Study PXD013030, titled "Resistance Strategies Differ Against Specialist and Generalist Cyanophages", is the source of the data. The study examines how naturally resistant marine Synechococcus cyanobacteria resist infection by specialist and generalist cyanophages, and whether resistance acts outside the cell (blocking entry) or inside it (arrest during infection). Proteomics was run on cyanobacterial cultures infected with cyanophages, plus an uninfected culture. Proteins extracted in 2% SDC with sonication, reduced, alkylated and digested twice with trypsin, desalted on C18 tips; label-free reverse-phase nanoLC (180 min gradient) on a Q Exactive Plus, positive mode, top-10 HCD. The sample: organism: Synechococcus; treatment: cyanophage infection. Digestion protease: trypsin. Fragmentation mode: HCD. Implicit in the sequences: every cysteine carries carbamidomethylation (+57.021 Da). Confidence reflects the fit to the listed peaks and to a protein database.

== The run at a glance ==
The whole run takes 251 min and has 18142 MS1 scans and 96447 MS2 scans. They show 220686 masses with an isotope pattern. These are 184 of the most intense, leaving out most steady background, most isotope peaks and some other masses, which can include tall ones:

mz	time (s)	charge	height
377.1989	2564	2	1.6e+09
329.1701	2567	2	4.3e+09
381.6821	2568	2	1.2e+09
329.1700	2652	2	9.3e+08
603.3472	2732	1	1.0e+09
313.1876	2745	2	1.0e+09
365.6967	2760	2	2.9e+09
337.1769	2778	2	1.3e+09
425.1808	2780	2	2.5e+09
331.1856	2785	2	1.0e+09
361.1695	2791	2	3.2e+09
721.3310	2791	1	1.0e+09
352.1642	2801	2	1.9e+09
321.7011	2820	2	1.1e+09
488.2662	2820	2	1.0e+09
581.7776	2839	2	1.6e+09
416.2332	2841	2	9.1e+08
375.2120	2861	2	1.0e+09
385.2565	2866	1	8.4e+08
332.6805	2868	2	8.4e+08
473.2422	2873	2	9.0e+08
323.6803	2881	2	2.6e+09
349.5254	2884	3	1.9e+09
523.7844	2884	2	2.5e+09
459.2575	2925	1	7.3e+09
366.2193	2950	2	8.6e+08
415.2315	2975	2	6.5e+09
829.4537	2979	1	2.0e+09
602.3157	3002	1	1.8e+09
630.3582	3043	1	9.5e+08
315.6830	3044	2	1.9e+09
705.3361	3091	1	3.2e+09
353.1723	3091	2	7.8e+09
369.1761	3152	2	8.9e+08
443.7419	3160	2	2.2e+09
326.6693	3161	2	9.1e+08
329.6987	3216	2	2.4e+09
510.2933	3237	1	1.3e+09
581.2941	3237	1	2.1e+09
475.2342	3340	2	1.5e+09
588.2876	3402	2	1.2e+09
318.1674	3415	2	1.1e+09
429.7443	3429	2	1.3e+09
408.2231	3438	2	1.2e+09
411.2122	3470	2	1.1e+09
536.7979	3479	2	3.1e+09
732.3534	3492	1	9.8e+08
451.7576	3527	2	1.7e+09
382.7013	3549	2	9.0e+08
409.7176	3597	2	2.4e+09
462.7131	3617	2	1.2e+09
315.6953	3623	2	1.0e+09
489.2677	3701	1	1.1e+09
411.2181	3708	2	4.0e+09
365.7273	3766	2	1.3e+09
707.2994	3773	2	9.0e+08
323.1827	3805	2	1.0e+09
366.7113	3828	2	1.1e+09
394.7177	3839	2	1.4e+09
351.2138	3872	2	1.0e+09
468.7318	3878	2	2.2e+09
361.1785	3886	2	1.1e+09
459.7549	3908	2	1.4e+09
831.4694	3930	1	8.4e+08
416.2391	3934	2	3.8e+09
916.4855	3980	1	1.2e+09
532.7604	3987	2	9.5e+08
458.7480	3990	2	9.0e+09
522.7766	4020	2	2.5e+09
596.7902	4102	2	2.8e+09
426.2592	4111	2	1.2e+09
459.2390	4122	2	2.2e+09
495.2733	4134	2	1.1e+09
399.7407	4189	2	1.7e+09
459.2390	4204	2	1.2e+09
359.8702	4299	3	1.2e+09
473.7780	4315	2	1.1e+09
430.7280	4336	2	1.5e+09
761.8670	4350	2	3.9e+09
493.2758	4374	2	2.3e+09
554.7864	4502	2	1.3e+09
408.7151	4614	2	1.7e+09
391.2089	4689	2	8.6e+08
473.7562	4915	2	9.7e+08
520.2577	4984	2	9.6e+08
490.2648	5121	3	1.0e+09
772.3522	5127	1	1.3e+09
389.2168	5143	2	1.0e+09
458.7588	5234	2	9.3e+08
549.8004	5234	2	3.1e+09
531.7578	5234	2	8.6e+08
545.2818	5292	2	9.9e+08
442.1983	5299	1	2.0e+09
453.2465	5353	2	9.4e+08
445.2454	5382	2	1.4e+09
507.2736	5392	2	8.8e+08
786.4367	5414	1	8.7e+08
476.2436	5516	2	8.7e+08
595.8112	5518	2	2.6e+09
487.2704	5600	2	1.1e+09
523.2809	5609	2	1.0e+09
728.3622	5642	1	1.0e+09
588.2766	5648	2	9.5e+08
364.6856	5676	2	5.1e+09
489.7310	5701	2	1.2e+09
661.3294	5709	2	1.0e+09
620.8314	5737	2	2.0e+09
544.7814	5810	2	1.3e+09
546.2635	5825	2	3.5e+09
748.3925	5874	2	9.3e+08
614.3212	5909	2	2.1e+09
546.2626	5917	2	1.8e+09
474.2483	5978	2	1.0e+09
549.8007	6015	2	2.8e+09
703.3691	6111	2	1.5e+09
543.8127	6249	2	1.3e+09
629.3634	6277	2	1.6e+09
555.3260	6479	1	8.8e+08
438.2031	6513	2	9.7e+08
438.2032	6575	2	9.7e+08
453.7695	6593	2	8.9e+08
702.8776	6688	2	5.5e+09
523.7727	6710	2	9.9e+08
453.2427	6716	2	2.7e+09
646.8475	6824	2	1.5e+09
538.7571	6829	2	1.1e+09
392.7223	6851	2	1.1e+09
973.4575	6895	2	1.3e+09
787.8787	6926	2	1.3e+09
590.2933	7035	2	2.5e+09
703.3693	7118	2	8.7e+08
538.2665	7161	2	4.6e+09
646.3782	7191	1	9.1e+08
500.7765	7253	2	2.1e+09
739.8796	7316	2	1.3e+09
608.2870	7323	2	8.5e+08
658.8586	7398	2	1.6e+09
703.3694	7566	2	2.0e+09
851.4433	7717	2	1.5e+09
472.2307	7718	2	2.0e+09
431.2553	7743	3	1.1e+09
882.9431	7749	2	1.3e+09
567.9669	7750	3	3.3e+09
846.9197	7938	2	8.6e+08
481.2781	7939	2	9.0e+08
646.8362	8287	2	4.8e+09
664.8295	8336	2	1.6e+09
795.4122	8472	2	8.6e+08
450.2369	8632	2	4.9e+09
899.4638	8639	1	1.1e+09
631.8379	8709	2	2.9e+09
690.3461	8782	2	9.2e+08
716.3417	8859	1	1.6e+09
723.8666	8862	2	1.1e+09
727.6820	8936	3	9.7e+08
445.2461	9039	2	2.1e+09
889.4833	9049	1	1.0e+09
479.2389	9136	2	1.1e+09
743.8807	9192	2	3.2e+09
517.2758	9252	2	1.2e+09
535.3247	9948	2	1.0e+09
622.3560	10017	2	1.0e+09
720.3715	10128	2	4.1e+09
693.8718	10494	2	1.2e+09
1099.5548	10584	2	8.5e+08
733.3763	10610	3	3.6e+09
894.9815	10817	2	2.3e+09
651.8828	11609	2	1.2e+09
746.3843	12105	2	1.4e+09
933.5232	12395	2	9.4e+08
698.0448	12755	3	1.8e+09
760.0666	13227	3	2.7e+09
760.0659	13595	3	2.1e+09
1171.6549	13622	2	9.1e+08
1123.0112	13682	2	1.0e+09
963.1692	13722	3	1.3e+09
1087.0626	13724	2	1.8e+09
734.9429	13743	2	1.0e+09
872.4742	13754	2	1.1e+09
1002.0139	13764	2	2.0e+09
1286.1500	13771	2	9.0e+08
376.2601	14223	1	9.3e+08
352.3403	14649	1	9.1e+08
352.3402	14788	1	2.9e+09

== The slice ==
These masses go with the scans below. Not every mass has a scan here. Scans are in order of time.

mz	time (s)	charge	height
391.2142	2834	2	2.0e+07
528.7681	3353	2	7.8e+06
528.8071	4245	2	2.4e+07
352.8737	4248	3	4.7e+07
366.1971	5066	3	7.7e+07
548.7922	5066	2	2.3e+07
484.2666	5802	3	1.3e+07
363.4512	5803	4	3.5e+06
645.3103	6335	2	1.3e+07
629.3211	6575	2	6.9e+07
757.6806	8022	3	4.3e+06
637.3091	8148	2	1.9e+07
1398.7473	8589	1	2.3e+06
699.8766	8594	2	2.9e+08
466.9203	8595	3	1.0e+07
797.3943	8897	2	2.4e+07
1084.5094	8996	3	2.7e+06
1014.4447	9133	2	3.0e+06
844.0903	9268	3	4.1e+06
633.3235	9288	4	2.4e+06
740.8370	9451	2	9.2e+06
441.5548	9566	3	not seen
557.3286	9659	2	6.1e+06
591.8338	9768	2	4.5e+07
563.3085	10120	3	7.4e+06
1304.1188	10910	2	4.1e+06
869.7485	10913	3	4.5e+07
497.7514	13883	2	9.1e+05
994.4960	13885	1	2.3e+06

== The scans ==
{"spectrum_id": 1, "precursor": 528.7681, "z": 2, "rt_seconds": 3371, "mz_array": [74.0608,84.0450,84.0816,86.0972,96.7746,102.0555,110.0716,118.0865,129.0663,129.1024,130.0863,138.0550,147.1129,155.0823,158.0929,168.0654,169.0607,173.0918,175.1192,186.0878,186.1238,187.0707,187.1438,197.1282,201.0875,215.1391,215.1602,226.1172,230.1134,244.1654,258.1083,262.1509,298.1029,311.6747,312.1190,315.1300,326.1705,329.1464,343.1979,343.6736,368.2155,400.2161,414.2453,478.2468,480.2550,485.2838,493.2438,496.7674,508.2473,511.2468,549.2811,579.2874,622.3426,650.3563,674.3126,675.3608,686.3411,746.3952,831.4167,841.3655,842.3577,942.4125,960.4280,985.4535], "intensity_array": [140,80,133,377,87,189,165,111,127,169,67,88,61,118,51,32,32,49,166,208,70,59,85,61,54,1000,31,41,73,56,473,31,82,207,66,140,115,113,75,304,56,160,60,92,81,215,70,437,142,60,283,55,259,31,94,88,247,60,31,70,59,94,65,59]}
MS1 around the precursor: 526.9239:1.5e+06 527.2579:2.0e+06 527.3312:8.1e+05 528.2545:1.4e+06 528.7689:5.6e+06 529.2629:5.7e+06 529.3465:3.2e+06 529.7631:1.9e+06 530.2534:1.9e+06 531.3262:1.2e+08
Plausible peptides:
  AGEIHAVM(+15.99)GR	confident, 99%
Ion assignments:
y1 +R: 175.1192
y4 +VM(+15.99)G: 478.2468
y5 +A: 549.2811
y6 +H: 686.3411
y6(2+): 343.6736
y7(2+) +I: 400.2161
y9(2+) +GE: 493.2438
b2 +AG: 129.0663
b3 +E: 258.1083
b5 +IH: 508.2473
b6 +A: 579.2874
y1-NH3: 158.0929
y4-CH4SO: 414.2453
y5-CH4SO: 485.2838
y6-CH4SO: 622.3426
y6-CH4SO(2+): 311.6747
y7-CH4SO(2+): 368.2155
a3: 230.1134
a5: 480.2550
parent-CH4SO(2+): 496.7674
imm(E-H2O): 84.0450
imm(L/I): 86.0972
imm(E): 102.0555
imm(H): 110.0716

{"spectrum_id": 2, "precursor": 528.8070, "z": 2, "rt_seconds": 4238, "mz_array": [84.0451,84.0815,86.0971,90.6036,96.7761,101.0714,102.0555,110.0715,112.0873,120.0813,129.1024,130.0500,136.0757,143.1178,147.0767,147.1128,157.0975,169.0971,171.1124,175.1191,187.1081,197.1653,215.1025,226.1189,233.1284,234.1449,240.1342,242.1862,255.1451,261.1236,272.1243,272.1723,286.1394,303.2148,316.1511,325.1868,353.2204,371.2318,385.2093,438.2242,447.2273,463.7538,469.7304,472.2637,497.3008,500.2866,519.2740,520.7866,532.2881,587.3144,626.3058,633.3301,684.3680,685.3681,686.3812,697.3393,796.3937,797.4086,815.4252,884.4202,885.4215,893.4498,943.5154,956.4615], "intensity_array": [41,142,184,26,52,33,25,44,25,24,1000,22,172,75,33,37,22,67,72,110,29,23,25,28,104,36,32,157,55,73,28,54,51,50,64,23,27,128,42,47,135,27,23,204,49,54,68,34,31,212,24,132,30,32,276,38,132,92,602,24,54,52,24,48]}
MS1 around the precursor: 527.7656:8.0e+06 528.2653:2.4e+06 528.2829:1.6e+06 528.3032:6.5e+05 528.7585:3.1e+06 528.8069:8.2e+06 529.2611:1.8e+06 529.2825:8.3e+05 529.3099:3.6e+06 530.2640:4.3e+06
Plausible peptides:
  LKEVSEVPR	confident, 99%
Ion assignments:
y1 +R: 175.1191
y2 +P: 272.1723
y4 +EV: 500.2866
y5 +S: 587.3144
y7 +EV: 815.4252
y8 +K: 943.5154
y8(2+): 472.2637
b2 +LK: 242.1862
b3 +E: 371.2318
y2-NH3: 255.1451
y7-H2O: 797.4086
y8-NH3(2+): 463.7538
b3-H2O: 353.2204
int EVS: 316.1511
imm(E-H2O): 84.0451
imm(K-NH3): 84.0815
imm(L/I): 86.0971
imm(E): 102.0555
imm(R-NH3): 112.0873

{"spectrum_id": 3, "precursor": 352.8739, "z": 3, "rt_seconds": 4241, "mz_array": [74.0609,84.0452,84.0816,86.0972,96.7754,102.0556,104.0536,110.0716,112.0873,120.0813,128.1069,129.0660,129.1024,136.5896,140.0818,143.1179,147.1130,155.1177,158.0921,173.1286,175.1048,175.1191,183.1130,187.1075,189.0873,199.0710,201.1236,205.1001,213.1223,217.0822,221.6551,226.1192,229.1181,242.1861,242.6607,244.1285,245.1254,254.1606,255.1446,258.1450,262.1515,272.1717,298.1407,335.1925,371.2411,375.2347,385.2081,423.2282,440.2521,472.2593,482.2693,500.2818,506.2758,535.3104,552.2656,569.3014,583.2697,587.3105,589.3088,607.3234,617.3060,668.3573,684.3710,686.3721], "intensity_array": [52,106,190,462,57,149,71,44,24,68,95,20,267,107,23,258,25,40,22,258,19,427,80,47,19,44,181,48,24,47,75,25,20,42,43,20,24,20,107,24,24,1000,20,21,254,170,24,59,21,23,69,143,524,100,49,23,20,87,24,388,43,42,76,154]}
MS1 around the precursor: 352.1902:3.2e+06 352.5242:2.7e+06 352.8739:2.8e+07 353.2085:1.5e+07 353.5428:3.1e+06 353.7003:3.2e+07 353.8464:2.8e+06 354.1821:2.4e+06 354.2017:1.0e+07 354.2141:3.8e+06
The same neutral mass as scan 2, in a different charge state and at about the same time. Recurring here: scan 2's b2, y1, y2, y4, y5 and y8(2+).
Plausible peptides:
  LKEVSEVPR	confident, 99%
Ion assignments:
y1 +R: 175.1191
y2 +P: 272.1717
y2(2+): 136.5896
y3 +V: 371.2411
y4 +E: 500.2818
y5 +S: 587.3105
y8(2+) +KEV: 472.2593
b2 +LK: 242.1861
b6: 686.3721
y1-NH3: 158.0921
y2-H2O: 254.1606
y2-NH3: 255.1446
y4-H2O: 482.2693
y5-H2O: 569.3014
b6-H2O: 668.3573
int VS: 187.1075
int SE-CO: 189.0873
int SE-H2O: 199.0710
int EV-CO: 201.1236
int SE: 217.0822
int EV: 229.1181
int KE: 258.1450
imm(E-H2O): 84.0452
imm(K-NH3): 84.0816
imm(L/I): 86.0972
imm(E): 102.0556
imm(R-NH3): 112.0873

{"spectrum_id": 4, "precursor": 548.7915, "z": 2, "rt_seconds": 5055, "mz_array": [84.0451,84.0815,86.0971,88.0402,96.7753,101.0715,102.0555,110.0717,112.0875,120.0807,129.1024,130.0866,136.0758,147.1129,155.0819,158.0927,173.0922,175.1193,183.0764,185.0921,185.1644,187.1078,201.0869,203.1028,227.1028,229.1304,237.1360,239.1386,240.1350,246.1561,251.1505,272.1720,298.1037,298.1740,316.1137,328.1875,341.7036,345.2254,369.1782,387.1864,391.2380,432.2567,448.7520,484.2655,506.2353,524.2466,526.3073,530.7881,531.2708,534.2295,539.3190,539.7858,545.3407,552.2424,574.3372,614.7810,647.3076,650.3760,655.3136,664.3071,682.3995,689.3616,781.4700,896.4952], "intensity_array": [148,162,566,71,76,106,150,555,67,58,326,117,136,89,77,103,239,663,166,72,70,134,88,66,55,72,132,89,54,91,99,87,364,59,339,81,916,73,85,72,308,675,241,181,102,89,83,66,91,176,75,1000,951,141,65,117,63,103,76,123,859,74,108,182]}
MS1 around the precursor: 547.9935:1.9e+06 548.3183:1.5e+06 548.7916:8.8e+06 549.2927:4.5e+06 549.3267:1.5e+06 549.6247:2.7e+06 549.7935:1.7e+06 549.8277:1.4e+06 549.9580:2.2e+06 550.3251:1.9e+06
Plausible peptides:
  EADVHLSVAR	confident, 99%
Ion assignments:
y1 +R: 175.1193
y2 +A: 246.1561
y3 +V: 345.2254
y4 +S: 432.2567
y5 +L: 545.3407
y6 +H: 682.3995
y6(2+): 341.7036
y7 +V: 781.4700
y7(2+): 391.2380
y8 +D: 896.4952
y8(2+): 448.7520
y9(2+) +A: 484.2655
b2 +EA: 201.0869
b3 +D: 316.1137
b5 +VH: 552.2424
y1-NH3: 158.0927
y2-NH3: 229.1304
b2-H2O: 183.0764
b3-H2O: 298.1037
b5-H2O: 534.2295
a1: 102.0555
a2: 173.0922
a5: 524.2466
parent-H2O(2+): 539.7858
int SV: 187.1078
int VH: 237.1360
int HL: 251.1505
imm(E-H2O): 84.0451
imm(L/I): 86.0971
imm(D): 88.0402
imm(H): 110.0717
imm(R-NH3): 112.0875

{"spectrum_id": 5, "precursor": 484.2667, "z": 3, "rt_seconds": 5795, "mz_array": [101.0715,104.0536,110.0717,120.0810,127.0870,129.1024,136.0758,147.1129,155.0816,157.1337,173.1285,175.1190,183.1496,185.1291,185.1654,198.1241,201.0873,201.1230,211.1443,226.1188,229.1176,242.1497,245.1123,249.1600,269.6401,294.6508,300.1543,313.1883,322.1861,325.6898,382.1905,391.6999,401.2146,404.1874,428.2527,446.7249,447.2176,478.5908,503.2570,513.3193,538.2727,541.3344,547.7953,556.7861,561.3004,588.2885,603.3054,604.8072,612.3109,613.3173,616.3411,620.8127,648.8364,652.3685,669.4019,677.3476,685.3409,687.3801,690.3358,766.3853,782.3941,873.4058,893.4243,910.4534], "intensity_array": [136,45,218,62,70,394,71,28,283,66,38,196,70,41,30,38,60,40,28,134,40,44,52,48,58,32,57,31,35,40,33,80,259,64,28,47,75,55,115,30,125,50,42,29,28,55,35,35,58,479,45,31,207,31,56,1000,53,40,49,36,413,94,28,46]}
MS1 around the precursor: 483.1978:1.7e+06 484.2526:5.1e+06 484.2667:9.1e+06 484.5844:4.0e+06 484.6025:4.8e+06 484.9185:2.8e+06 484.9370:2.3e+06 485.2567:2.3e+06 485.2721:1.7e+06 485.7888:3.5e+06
Plausible peptides:
  KVEALQPFHPER	confident, 99%
Ion assignments:
y1 +R: 175.1190
y3 +PE: 401.2146
y4 +H: 538.2727
y4(2+): 269.6401
y5 +F: 685.3409
y6 +P: 782.3941
y6(2+): 391.6999
y7 +Q: 910.4534
y9(2+) +AL: 547.7953
y10(2+) +E: 612.3109
b4: 428.2527
b5 +L: 541.3344
y7-NH3: 893.4243
y7-H2O(2+): 446.7249
y7-NH3(2+): 447.2176
y10-H2O(2+): 603.3054
b2-NH3: 211.1443
b6-NH3: 652.3685
parent-NH3(3+): 478.5908
int VEA: 300.1543
int ALQ: 313.1883
int PFH: 382.1905
imm(Q): 101.0715
imm(H): 110.0717
imm(F): 120.0810

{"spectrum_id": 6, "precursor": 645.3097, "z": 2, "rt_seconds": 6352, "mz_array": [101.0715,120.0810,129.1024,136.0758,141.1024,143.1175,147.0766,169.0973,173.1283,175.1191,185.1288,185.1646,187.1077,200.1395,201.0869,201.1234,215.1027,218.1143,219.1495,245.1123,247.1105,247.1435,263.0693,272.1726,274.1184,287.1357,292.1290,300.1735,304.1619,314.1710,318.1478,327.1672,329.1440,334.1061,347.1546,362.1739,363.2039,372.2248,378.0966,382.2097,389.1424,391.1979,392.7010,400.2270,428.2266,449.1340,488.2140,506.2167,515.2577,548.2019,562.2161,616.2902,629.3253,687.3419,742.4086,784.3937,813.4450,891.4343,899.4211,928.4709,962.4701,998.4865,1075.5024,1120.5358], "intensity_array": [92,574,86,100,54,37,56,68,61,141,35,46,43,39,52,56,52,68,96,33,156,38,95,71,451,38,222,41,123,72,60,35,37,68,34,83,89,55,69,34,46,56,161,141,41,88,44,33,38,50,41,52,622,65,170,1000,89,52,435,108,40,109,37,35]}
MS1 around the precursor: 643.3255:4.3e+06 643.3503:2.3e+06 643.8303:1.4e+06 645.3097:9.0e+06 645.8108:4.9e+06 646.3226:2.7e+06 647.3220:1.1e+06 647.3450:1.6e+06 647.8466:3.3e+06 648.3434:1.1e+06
Plausible peptides:
  VDM(+15.99)DALPVEER	confident, 99%
Ion assignments:
y1 +R: 175.1191
y2 +E: 304.1619
y5 +PVE: 629.3253
y6 +L: 742.4086
y7 +A: 813.4450
y8 +D: 928.4709
y9 +M(+15.99): 1075.5024
b2 +VD: 215.1027
b5 +M(+15.99)DA: 548.2019
y2-NH3: 287.1357
a2: 187.1077
int M(+15.99)DA: 334.1061
int DM(+15.99)D: 378.0966
int DM(+15.99)DA: 449.1340

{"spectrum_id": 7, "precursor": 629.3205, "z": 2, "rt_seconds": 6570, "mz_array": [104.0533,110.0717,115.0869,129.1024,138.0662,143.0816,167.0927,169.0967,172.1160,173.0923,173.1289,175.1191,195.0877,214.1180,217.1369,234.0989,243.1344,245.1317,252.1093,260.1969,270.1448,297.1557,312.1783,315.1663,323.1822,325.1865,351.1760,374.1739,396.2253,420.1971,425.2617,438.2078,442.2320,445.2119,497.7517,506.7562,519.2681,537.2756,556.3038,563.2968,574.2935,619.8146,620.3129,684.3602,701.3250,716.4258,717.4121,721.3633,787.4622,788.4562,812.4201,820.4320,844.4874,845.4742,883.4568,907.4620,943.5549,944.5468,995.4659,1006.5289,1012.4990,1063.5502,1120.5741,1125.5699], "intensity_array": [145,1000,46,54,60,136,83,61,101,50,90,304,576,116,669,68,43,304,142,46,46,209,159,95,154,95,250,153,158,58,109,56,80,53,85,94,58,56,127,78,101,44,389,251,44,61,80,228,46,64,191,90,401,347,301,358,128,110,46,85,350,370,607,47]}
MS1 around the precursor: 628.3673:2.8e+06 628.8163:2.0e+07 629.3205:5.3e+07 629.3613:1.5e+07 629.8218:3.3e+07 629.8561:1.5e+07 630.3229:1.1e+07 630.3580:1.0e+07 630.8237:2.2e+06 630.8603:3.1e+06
Plausible peptides:
  HGGVSVFGGVGER	confident, 99%
Ion assignments:
y1 +R: 175.1191
y6: 574.2935
y7 +F: 721.3633
y8 +V: 820.4320
y9 +S: 907.4620
y10 +V: 1006.5289
y11 +G: 1063.5502
y12 +G: 1120.5741
b2 +HG: 195.0877
b3 +G: 252.1093
b4 +V: 351.1760
b5 +S: 438.2078
b6 +V: 537.2756
b3-H2O: 234.0989
b5-H2O: 420.1971
b6-H2O: 519.2681
a2: 167.0927
a4: 323.1822
parent-H2O(2+): 620.3129
int GGV: 214.1180
imm(H): 110.0717

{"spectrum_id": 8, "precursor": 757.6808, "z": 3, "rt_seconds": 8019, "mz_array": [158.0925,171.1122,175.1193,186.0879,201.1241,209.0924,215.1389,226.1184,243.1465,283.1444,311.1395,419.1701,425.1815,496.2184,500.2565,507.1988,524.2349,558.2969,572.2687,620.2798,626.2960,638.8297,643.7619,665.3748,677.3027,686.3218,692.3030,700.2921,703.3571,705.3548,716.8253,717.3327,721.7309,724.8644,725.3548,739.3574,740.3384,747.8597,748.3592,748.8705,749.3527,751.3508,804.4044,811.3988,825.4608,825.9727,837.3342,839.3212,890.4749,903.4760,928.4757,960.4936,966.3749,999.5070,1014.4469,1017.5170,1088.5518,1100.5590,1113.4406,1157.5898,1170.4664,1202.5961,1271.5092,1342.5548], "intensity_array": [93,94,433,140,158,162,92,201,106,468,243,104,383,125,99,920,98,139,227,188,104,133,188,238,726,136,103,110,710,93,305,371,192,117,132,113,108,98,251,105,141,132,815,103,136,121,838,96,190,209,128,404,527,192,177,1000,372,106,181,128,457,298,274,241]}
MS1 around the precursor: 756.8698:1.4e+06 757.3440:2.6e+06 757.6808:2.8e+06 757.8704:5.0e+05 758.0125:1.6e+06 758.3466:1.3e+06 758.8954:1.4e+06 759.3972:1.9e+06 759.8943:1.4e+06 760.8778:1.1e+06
Plausible peptides:
  NKDDVKEVATGFECGIGCDR via the M+1 peak	confident, 99%
Ion assignments:
y1 +R: 175.1193
y4 +GCD: 507.1988
y5 +I: 620.2798
y6 +G: 677.3027
y7 +C: 837.3342
y7(2+): 419.1701
y8 +E: 966.3749
y9 +F: 1113.4406
y10 +G: 1170.4664
y11 +T: 1271.5092
y12 +A: 1342.5548
y18(2+): 1014.4469
b2 +NK: 243.1465
b5 +DDV: 572.2687
b8 +KEV: 928.4757
b9 +A: 999.5070
b9(2+): 500.2565
b10 +T: 1100.5590
b11 +G: 1157.5898
y1-NH3: 158.0925
b2-NH3: 226.1184
b7-H2O: 811.3988
parent-H2O(3+): 751.3508
int VA: 171.1122

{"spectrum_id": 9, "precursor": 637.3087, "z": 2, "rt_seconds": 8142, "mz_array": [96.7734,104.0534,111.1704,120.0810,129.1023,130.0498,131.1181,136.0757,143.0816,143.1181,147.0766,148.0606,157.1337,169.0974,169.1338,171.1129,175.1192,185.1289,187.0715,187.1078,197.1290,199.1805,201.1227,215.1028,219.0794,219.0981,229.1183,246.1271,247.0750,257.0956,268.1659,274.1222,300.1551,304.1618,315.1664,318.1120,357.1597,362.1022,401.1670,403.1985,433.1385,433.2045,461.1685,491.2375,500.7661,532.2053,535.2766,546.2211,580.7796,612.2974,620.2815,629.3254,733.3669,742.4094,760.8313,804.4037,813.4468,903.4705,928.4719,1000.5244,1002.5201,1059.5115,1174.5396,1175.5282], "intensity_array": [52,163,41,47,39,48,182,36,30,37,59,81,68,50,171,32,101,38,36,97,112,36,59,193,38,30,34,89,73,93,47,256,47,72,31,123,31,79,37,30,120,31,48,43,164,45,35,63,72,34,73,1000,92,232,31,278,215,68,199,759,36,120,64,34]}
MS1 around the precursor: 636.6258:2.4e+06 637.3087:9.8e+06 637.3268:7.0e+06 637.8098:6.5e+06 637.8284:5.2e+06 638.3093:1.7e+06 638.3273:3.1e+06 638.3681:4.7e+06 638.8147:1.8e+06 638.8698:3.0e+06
Relative to scan 6, this peptide measures about 16.00 Da lighter. The peaks in common include scan 6's b2, y1, y2, y5, y6, y7 and y8. Moved by the same mass: scan 6's b5 to 532.2053, y9 to 1059.5115.
Plausible peptides:
  VDMDALPVEER	confident, 99%
Ion assignments:
y1 +R: 175.1192
y2 +E: 304.1618
y3 +E: 433.2045
y5 +PV: 629.3254
y5(2+): 315.1664
y6 +L: 742.4094
y7 +A: 813.4468
y8 +D: 928.4719
y9 +M: 1059.5115
y10 +D: 1174.5396
b2 +VD: 215.1028
b4 +MD: 461.1685
b5 +A: 532.2053
y5-NH3: 612.2974
a2: 187.1078
int DAL: 300.1551
int MDA: 318.1120
int DMD: 362.1022
int DMDA: 433.1385
imm(M): 104.0534

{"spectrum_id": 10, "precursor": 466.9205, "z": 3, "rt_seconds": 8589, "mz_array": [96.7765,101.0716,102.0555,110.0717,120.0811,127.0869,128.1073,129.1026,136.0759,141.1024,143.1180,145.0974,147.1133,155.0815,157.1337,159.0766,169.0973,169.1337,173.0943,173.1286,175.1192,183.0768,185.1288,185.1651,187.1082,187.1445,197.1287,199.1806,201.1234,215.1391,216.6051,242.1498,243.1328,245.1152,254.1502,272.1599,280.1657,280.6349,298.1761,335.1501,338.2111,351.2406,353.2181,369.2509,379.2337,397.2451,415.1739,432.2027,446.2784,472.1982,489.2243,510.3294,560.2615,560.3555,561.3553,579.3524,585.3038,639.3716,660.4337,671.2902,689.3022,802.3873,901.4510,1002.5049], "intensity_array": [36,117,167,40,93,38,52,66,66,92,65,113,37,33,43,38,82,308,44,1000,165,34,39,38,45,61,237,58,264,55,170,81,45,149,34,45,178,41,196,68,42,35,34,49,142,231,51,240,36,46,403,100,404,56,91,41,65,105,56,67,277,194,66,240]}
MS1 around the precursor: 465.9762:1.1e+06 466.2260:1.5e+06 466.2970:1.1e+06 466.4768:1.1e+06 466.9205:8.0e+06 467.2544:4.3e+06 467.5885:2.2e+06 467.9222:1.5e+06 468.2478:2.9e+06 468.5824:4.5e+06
Plausible peptides:
  SIPVTLVEAGPCR	fairly confident, 85%
  SIPVTVLEAGPCR	doubtful, 15%
Ion assignments for the leading candidate:
y1 +R: 175.1192
y2 +C: 335.1501
y3 +P: 432.2027
y3(2+): 216.6051
y4 +G: 489.2243
y4(2+): 245.1152
y5 +A: 560.2615
y5(2+): 280.6349
y6 +E: 689.3022
y8 +LV: 901.4510
y9 +T: 1002.5049
b2 +SI: 201.1234
b3 +P: 298.1761
b4 +V: 397.2451
y3-NH3: 415.1739
y4-NH3: 472.1982
y6-H2O: 671.2902
b3-H2O: 280.1657
b4-H2O: 379.2337
a2: 173.1286
a4: 369.2509
int GP-CO: 127.0869
int GP: 155.0815
int PV-CO: 169.1337
int TL-CO: 187.1445
int PV: 197.1287
int TL: 215.1391
int PVTLV: 510.3294
int PVTLVE: 639.3716
imm(E): 102.0555

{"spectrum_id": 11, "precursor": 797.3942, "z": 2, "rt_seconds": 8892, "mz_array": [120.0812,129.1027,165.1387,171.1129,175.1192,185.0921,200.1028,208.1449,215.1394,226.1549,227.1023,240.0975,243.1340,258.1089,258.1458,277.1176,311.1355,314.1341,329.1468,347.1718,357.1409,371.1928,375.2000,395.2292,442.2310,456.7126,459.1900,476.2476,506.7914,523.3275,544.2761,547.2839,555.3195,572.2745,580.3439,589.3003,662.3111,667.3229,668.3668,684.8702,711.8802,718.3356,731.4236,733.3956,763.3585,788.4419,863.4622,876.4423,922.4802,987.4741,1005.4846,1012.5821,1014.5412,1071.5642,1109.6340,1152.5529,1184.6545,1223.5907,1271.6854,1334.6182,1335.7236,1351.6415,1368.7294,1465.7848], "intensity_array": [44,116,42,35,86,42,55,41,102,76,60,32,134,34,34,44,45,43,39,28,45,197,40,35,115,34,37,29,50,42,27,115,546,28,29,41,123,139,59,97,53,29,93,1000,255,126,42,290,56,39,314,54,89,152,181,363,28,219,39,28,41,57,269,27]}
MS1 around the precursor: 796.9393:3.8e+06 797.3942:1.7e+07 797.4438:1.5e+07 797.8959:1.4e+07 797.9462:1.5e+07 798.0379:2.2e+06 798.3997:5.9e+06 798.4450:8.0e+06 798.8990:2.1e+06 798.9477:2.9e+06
Plausible peptides:
  LEQAFELTDATAER	confident, 99%
Ion assignments:
y1 +R: 175.1192
y3 +AE: 375.2000
y4 +T: 476.2476
y5 +A: 547.2839
y6 +D: 662.3111
y7 +T: 763.3585
y8 +L: 876.4423
y9 +E: 1005.4846
y10 +F: 1152.5529
y11 +A: 1223.5907
y12 +Q: 1351.6415
b2 +LE: 243.1340
b3 +Q: 371.1928
b4 +A: 442.2310
b5 +F: 589.3003
b6 +E: 718.3356
y9-H2O: 987.4741
y12-NH3: 1334.6182
y12-H2O(2+): 667.3229
b5-NH3: 572.2745
a2: 215.1394
int QA: 200.1028
int EQ-H2O: 240.0975
int EQ: 258.1089
int FE: 277.1176
int EQA-H2O: 311.1355
int EQA: 329.1468
int QAF: 347.1718
imm(F): 120.0812

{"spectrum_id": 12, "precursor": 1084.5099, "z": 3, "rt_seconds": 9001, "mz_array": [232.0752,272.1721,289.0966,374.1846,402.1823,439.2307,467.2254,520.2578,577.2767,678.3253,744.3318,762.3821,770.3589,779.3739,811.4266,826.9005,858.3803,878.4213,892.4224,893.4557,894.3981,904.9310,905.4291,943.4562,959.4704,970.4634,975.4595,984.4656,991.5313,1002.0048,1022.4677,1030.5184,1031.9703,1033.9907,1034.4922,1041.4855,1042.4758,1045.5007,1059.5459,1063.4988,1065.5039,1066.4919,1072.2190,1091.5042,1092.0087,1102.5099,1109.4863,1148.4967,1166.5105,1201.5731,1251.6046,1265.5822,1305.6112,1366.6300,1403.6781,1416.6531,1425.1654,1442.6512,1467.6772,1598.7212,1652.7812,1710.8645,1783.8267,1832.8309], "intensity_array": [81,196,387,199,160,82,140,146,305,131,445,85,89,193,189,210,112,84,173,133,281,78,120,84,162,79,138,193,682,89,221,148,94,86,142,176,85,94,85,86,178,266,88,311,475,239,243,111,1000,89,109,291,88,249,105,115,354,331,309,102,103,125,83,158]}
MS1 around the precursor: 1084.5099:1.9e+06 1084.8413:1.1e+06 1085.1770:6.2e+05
Plausible peptides:
  ACGLPGVRPGTSCEPIMTTVGSQDTTGPM(+15.99)TR via the M+1 peak	fairly confident, 90%
  ACGLPGVRPGTSCEPIMTTVGSQDTTGP(+15.99)MTR via the M+1 peak	doubtful, 10%
Ion assignments for the leading candidate:
y4: 520.2578
y5 +G: 577.2767
y6 +T: 678.3253
y7 +T: 779.3739
y8 +D: 894.3981
y9 +Q: 1022.4677
y10 +S: 1109.4863
y11 +G: 1166.5105
y12 +V: 1265.5822
y13 +T: 1366.6300
y14 +T: 1467.6772
y15 +M: 1598.7212
y17(2+) +PI: 904.9310
y27(2+): 1425.1654
b2 +AC: 232.0752
b3 +G: 289.0966
b4 +L: 402.1823
b8: 811.4266
b14: 1442.6512
b15(2+) +P: 770.3589
b16 +I: 1652.7812
b16(2+): 826.9005
b17 +M: 1783.8267
b17(2+): 892.4224
y11-CH4SO: 1102.5099
y11-H2O: 1148.4967
y14-CH4SO: 1403.6781
y27-NH3(2+): 1416.6531
b19-H2O(2+): 984.4656
b20-H2O(2+): 1033.9907
b20-NH3(2+): 1034.4922
a4: 374.1846
y17(2+) iso1: 905.4291

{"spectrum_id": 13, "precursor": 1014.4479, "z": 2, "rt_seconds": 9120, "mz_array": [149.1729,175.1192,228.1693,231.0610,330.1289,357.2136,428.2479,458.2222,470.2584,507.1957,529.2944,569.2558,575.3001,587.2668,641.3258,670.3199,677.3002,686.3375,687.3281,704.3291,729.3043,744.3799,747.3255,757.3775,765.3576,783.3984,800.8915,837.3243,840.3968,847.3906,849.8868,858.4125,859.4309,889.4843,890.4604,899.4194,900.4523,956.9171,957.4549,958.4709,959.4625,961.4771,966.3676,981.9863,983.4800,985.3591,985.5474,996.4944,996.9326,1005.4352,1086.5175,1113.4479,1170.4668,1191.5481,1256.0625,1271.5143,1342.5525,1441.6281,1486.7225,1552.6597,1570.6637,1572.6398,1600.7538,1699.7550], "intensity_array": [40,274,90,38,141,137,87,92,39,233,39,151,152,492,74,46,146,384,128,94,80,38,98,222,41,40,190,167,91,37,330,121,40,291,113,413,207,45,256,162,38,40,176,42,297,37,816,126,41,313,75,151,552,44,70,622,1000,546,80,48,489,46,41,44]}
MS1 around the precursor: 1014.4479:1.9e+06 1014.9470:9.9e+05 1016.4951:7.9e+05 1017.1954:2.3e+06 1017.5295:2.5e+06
Plausible peptides:
  DDVKEVATGFECGIGCDR	confident, 99%
Ion assignments:
y1 +R: 175.1192
y4 +GCD: 507.1957
y6 +GI: 677.3002
y7 +C: 837.3243
y8 +E: 966.3676
y9 +F: 1113.4479
y10 +G: 1170.4668
y11 +T: 1271.5143
y12 +A: 1342.5525
y13 +V: 1441.6281
y14 +E: 1570.6637
y15(2+) +K: 849.8868
y16(2+) +V: 899.4194
y17(2+) +D: 956.9171
b2 +DD: 231.0610
b3 +V: 330.1289
b4 +K: 458.2222
b5 +E: 587.2668
b6 +V: 686.3375
b7 +A: 757.3775
b8 +T: 858.4125
b11 +GFE: 1191.5481
y14-H2O: 1552.6597
b5-H2O: 569.2558
b8-H2O: 840.3968
parent-H2O(2+): 1005.4352
int VK: 228.1693
int VKE: 357.2136
int KEVA: 428.2479

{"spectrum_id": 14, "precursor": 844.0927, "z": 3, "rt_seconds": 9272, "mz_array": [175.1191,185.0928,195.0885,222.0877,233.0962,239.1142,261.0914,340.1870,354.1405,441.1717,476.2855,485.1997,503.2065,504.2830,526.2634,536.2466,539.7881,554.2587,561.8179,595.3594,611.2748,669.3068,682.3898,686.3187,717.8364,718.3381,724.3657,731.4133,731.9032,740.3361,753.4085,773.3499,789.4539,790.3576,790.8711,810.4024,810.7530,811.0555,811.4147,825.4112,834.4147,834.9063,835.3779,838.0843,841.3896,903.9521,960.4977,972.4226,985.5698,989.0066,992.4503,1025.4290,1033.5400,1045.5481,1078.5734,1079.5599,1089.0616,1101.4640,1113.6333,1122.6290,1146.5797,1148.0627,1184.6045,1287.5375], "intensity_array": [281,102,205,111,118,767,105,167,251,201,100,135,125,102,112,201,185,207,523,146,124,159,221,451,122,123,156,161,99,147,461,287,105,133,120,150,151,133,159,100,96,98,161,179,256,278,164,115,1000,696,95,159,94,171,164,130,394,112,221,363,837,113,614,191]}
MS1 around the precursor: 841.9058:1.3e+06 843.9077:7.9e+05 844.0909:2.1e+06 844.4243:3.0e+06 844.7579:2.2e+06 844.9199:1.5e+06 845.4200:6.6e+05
Plausible peptides:
  THDSIGLGEDGPTHQPVETIASLR	fairly confident, 90%
Ion assignments:
y1 +R: 175.1191
y7: 789.4539
y9 +PV: 985.5698
y10 +Q: 1113.6333
y14(2+): 753.4085
y17(2+) +GED: 903.9521
y18(2+) +L: 960.4977
y19(2+) +G: 989.0066
y20(2+) +I: 1045.5481
y21(2+) +S: 1089.0616
y22(2+) +D: 1146.5797
y23(3+) +H: 810.4024
b2 +TH: 239.1142
b3 +D: 354.1405
b4 +S: 441.1717
b5 +I: 554.2587
b6 +G: 611.2748
b7 +L: 724.3657
b15(2+): 773.3499
b5-H2O: 536.2466
a5: 526.2634
parent-H2O(3+): 838.0843

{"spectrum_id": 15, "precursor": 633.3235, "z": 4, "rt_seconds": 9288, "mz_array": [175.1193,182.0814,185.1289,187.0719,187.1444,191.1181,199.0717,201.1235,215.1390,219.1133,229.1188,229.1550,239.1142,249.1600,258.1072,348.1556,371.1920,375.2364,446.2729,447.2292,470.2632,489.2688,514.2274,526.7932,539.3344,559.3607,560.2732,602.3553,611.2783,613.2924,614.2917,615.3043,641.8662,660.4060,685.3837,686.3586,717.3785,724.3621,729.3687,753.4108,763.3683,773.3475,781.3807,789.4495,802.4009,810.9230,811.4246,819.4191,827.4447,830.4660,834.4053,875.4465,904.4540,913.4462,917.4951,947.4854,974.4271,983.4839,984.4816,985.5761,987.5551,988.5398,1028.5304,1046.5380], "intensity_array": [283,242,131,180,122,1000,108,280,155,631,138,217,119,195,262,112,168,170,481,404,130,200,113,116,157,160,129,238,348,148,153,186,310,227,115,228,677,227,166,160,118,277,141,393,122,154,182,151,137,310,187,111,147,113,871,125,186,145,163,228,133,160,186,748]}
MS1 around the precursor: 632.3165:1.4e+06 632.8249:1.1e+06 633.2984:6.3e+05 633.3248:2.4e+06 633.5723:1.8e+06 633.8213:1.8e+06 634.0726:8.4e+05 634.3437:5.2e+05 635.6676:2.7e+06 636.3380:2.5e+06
Same neutral mass as scan 14, at another charge and at about the same time. Recurring here: scan 14's b2, b6, b7, b15(2+), y1, y7, y9 and y14(2+).
Plausible peptides:
  THDSIGLGEDGPTHQPVETIASLR	confident, 99%
Ion assignments:
y1 +R: 175.1193
y3 +SL: 375.2364
y4 +A: 446.2729
y5 +I: 559.3607
y6 +T: 660.4060
y7 +E: 789.4495
y9 +PV: 985.5761
y14(2+): 753.4108
y15(2+) +D: 810.9230
y16(2+) +E: 875.4465
b2 +TH: 239.1142
b6: 611.2783
b7 +L: 724.3621
b8 +G: 781.3807
b15(2+): 773.3475
y15-NH3(2+): 802.4009
b8-H2O: 763.3683
y15(2+) iso1: 811.4246

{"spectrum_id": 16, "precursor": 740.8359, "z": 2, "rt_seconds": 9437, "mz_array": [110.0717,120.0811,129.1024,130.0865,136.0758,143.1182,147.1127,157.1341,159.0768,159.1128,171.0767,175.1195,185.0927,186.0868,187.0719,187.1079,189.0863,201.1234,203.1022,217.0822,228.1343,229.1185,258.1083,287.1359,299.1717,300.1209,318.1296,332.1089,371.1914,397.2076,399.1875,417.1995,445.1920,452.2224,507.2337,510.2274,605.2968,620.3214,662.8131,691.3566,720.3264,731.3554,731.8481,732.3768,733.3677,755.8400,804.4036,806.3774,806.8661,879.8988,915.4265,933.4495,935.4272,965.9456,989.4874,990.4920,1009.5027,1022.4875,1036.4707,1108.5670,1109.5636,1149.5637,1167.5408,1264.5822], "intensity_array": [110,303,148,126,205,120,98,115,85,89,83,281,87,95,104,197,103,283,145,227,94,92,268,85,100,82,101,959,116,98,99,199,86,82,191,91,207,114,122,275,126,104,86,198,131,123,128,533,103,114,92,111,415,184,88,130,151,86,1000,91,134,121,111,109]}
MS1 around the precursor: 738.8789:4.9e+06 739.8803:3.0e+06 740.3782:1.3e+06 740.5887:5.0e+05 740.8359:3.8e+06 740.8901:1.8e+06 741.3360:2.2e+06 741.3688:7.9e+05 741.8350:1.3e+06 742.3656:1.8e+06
Plausible peptides:
  TDDITEDALNSMR	confident, 99%
Ion assignments:
y1 +R: 175.1195
y4 +NSM: 507.2337
y5 +L: 620.3214
y6 +A: 691.3566
y7 +D: 806.3774
y8 +E: 935.4272
y9 +T: 1036.4707
y10 +I: 1149.5637
y11 +D: 1264.5822
b2 +TD: 217.0822
b3 +D: 332.1089
b4 +I: 445.1920
y9-NH3(2+): 510.2274
a2: 189.0863
a4: 417.1995
int DA-CO: 159.0768
int DA: 187.0719
int DI-CO: 201.1234
int LN: 228.1343
int DI: 229.1185
int ALN: 299.1717

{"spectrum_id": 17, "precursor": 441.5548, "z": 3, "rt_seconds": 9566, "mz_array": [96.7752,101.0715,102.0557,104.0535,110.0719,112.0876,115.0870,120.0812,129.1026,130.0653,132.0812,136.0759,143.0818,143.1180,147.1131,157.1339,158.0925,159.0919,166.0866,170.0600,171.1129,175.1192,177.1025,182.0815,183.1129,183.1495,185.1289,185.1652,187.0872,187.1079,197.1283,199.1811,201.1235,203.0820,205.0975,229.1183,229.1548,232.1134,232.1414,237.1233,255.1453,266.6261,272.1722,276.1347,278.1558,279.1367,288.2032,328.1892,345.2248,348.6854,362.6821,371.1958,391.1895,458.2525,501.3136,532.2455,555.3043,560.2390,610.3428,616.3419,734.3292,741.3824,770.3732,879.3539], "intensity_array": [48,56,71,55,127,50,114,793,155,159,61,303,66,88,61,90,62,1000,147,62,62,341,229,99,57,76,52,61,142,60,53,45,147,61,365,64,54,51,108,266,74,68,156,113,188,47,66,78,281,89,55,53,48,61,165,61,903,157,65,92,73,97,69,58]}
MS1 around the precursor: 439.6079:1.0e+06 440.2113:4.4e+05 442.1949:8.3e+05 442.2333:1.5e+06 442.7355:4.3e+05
Plausible peptides:
  RCGWFDGVIGR	confident, 99%
Ion assignments:
y1 +R: 175.1192
y2 +G: 232.1414
y3 +I: 345.2248
y5 +GV: 501.3136
y6 +D: 616.3419
b4: 560.2390
b7 +FDG: 879.3539
y1-NH3: 158.0925
a4: 532.2455
imm(R-NH3): 112.0876
imm(F): 120.0812
imm(W): 159.0919

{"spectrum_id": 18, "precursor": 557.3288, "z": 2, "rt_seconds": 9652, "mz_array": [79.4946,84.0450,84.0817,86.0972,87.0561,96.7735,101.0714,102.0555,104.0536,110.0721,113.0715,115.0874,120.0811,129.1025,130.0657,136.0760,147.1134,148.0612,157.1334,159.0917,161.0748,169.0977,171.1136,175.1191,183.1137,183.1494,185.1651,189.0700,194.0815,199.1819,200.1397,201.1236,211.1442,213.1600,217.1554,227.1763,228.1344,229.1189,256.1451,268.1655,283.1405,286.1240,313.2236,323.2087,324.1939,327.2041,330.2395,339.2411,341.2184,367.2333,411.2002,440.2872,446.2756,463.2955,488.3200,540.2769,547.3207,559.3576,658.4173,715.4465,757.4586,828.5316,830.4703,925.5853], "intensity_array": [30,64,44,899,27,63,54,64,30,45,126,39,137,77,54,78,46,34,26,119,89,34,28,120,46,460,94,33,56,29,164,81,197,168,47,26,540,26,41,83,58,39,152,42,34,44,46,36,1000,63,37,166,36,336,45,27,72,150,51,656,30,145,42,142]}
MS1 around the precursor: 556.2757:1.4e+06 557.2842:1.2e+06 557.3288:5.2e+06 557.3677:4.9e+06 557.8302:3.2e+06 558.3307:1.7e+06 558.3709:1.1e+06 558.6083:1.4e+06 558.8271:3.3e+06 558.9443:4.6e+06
Plausible peptides:
  GMPIGVAVTLR	confident, 99%
Ion assignments:
y1 +R: 175.1191
y4 +VTL: 488.3200
y5 +A: 559.3576
y7 +GV: 715.4465
y8 +I: 828.5316
y9 +P: 925.5853
y9(2+): 463.2955
b2 +GM: 189.0700
b3 +P: 286.1240
a2: 161.0748
int GVA: 228.1344
int PIG: 268.1655
int GVAV: 327.2041
int IGVA: 341.2184
int PIGV: 367.2333
imm(L/I): 86.0972
imm(M): 104.0536

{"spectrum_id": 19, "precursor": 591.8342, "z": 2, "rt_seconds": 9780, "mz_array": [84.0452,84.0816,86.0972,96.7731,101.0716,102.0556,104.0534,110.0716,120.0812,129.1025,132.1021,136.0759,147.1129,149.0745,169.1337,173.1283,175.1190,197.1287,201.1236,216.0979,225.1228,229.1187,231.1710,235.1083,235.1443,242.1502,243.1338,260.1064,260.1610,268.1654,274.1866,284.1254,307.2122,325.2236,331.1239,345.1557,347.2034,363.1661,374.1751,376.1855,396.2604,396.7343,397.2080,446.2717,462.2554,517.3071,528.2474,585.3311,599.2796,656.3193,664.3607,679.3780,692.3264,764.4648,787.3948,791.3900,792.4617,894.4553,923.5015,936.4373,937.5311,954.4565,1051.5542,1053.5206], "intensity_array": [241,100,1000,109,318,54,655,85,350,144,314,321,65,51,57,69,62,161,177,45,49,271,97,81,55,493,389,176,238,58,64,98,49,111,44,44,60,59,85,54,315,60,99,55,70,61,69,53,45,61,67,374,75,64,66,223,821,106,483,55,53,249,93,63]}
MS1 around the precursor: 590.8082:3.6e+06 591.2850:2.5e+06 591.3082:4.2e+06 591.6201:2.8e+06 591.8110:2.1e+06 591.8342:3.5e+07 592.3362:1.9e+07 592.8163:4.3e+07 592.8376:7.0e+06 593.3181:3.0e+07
Plausible peptides:
  KPVAPGELMQL	confident, 99%
Ion assignments:
y1 +L: 132.1021
y2 +Q: 260.1610
y7: 787.3948
b3 +KPV: 325.2236
b4 +A: 396.2604
b7 +PGE: 679.3780
b8 +L: 792.4617
b8(2+): 396.7343
b9 +M: 923.5015
b9(2+): 462.2554
b10 +Q: 1051.5542
y2-H2O: 242.1502
y2-NH3: 243.1338
y3-NH3: 374.1751
b3-H2O: 307.2122
a8: 764.4648
int PV-CO: 169.1337
int PV: 197.1287
int MQ: 260.1064
int PVA: 268.1654
int PGE: 284.1254
int PGEL: 397.2080
int PGELM: 528.2474
imm(E-H2O): 84.0452
imm(K-NH3): 84.0816
imm(L/I): 86.0972
imm(Q): 101.0716
imm(E): 102.0556
imm(M): 104.0534

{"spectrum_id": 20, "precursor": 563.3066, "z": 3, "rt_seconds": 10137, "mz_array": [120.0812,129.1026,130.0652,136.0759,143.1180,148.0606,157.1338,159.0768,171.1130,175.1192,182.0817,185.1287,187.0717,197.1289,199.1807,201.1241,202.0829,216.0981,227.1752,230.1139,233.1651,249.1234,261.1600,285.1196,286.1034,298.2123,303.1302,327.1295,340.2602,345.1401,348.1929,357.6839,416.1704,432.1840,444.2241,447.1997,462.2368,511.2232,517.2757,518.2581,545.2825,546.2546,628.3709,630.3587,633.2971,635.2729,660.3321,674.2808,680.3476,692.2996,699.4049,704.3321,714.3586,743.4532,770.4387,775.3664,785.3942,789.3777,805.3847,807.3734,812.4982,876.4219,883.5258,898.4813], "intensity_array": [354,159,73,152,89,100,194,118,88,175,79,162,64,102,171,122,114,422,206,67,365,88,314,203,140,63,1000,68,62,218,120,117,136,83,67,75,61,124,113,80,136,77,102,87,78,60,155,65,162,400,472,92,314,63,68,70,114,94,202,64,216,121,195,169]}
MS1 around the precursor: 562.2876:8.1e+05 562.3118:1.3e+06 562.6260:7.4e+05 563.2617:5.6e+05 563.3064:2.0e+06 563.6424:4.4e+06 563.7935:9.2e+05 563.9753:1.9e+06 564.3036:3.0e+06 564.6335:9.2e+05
Plausible peptides:
  TKVDALAIAIGTSHGAY	confident, 98%
Ion assignments:
y1 +Y: 182.0817
y4 +HGA: 447.1997
y6 +TS: 635.2729
y7 +G: 692.2996
y8 +I: 805.3847
y9 +A: 876.4219
y14(2+): 680.3476
b6: 628.3709
b7 +A: 699.4049
b9 +IA: 883.5258
int LAI: 298.2123
imm(Y): 136.0759

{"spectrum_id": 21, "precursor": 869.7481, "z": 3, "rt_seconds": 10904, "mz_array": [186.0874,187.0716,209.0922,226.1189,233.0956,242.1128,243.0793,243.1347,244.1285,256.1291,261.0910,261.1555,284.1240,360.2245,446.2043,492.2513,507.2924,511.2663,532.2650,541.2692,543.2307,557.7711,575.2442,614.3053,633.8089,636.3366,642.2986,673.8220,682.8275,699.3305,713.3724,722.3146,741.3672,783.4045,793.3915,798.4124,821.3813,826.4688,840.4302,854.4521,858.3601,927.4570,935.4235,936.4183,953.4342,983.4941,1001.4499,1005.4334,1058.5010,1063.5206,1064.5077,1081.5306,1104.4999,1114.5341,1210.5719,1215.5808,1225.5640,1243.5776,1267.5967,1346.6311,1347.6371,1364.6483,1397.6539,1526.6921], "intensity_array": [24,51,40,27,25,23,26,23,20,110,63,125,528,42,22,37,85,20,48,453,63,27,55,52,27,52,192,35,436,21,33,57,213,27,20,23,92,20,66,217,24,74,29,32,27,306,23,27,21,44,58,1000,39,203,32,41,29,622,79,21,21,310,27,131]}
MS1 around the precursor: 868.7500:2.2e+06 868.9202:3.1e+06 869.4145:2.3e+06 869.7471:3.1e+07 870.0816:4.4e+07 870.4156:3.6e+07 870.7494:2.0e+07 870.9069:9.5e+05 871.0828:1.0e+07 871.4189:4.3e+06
Plausible peptides:
  GQYGHVVIEMEPGEPGSGFEFVNK	confident, 99%
Ion assignments:
y2 +NK: 261.1555
y3 +V: 360.2245
y4 +F: 507.2924
y5 +E: 636.3366
y6 +F: 783.4045
y7 +G: 840.4302
y8 +S: 927.4570
y10 +PG: 1081.5306
y10(2+): 541.2692
y11 +E: 1210.5719
y12 +G: 1267.5967
y13 +P: 1364.6483
y13(2+): 682.8275
b2 +GQ: 186.0874
b5 +YGH: 543.2307
b6 +V: 642.2986
b7 +V: 741.3672
b8 +I: 854.4521
b9 +E: 983.4941
b9(2+): 492.2513
b10 +M: 1114.5341
b10(2+): 557.7711
b11 +E: 1243.5776
b13 +PG: 1397.6539
b13(2+): 699.3305
b14 +E: 1526.6921
y2-NH3: 244.1285
y10-H2O: 1063.5206
y10-NH3: 1064.5077
y10-H2O(2+): 532.2650
y13-H2O: 1346.6311
y13-H2O(2+): 673.8220
b11-H2O: 1225.5640
a6: 614.3053
a7: 713.3724
a11: 1215.5808
int GE: 187.0716
int EM-CO: 233.0956
int PGS: 242.1128
int EM-H2O: 243.0793
int IE: 243.1347
int EM: 261.0910
int EPG: 284.1240
int PGSGF: 446.2043
int PGSGFE: 575.2442
y13-H2O iso1: 1347.6371

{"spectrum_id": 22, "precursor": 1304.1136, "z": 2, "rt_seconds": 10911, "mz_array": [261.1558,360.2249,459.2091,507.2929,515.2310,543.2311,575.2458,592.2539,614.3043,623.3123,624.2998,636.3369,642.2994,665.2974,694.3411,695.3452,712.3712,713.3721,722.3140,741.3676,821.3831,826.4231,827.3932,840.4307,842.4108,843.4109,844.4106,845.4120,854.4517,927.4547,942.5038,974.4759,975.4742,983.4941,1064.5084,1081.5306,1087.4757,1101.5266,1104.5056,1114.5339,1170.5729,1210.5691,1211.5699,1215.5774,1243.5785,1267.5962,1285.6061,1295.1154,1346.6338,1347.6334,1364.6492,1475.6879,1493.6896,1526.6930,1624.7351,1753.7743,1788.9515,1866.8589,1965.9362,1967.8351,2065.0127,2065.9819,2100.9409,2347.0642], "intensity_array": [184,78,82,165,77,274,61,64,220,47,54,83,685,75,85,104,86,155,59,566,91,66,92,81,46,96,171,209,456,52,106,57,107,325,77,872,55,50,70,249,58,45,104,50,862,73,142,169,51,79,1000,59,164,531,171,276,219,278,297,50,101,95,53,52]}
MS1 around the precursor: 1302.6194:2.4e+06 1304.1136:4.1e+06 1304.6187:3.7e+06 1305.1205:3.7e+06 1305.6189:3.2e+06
The same neutral mass as scan 21, at another charge and at about the same time. The peaks in common include scan 21's y4, y5, y7, y8, y10, y11, y12 and y13.
Plausible peptides:
  GQYGHVVIEMEPGEPGSGFEFVNK	confident, 99%
Ion assignments:
y2 +NK: 261.1558
y3 +V: 360.2249
y4 +F: 507.2929
y5 +E: 636.3369
y7 +GF: 840.4307
y8 +S: 927.4547
y10 +PG: 1081.5306
y11 +E: 1210.5691
y12 +G: 1267.5962
y13 +P: 1364.6492
y14 +E: 1493.6896
y15 +M: 1624.7351
y16 +E: 1753.7743
y17 +I: 1866.8589
y18 +V: 1965.9362
y19 +V: 2065.0127
y20(2+) +H: 1101.5266
y22(2+) +YG: 1211.5699
b5: 543.2311
b6 +V: 642.2994
b7 +V: 741.3676
b8 +I: 854.4517
b9 +E: 983.4941
b10 +M: 1114.5339
b11 +E: 1243.5785
b14 +PGE: 1526.6930
b20: 2100.9409
b22 +FV: 2347.0642
y10-NH3: 1064.5084
y13-H2O: 1346.6338
y13-NH3: 1347.6334
y14-H2O: 1475.6879
a6: 614.3043
a7: 713.3721
a11: 1215.5774
parent-H2O(2+): 1295.1154
int PGSGFE: 575.2458

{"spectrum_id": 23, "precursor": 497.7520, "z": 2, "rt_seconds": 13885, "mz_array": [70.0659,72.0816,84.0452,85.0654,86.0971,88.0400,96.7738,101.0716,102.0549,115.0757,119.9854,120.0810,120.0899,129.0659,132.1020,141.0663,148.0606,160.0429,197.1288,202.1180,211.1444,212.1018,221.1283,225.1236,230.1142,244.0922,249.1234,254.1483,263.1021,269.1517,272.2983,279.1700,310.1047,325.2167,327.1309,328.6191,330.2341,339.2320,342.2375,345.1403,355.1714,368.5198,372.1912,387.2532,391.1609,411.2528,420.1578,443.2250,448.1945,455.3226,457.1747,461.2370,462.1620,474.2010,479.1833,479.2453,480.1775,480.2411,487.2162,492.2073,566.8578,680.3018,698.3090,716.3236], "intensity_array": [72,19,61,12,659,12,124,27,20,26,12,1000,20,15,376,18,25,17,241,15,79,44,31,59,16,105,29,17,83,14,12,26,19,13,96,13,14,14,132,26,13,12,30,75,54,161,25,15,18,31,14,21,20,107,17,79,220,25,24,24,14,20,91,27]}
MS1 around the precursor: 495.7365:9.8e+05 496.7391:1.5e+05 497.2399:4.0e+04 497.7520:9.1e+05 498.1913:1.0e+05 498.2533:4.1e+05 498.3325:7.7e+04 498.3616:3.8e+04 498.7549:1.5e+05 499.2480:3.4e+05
Plausible peptides:
  (-17.03)-QLFDQTFI	fairly confident, 90%
Ion assignments:
y1 +I: 132.1020
y2 +F: 279.1700
b2 +(-17.03)-QL: 225.1236
b3 +F: 372.1912
b4 +D: 487.2162
b6 +QT: 716.3236
b6-H2O: 698.3090
a1: 84.0452
a2: 197.1288
int QT-CO: 202.1180
int QT-H2O: 212.1018
int TF-CO: 221.1283
int QT: 230.1142
int DQ: 244.0922
int TF: 249.1234
int FD: 263.1021
int DQT-H2O: 327.1309
int DQT: 345.1403
int FDQ: 391.1609
int FDQT: 492.2073
imm(L/I): 86.0971
imm(D): 88.0400
imm(Q): 101.0716
imm(F): 120.0810

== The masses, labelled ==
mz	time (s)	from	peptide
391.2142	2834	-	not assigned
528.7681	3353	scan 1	AGEIHAVM(+15.99)GR
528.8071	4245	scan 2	LKEVSEVPR
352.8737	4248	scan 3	LKEVSEVPR
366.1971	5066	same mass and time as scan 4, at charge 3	EADVHLSVAR
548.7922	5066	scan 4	EADVHLSVAR
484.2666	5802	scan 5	KVEALQPFHPER
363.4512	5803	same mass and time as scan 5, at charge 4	KVEALQPFHPER
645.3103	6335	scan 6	VDM(+15.99)DALPVEER
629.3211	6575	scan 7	HGGVSVFGGVGER
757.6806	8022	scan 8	NKDDVKEVATGFECGIGCDR via the M+1 peak
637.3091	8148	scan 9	VDMDALPVEER
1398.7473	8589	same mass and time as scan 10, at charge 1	SIPVTLVEAGPCR
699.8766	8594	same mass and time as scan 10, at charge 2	SIPVTLVEAGPCR
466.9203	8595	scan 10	SIPVTLVEAGPCR
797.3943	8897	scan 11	LEQAFELTDATAER
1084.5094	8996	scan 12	ACGLPGVRPGTSCEPIMTTVGSQDTTGPM(+15.99)TR via the M+1 peak (site uncertain)
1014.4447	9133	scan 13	DDVKEVATGFECGIGCDR
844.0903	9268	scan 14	THDSIGLGEDGPTHQPVETIASLR
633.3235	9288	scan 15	THDSIGLGEDGPTHQPVETIASLR
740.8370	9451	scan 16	TDDITEDALNSMR
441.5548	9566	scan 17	RCGWFDGVIGR
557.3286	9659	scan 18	GMPIGVAVTLR
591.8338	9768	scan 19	KPVAPGELMQL
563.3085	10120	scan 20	TKVDALAIAIGTSHGAY
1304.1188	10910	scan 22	GQYGHVVIEMEPGEPGSGFEFVNK
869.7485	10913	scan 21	GQYGHVVIEMEPGEPGSGFEFVNK
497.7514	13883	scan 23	(-17.03)-QLFDQTFI
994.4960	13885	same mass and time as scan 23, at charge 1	(-17.03)-QLFDQTFI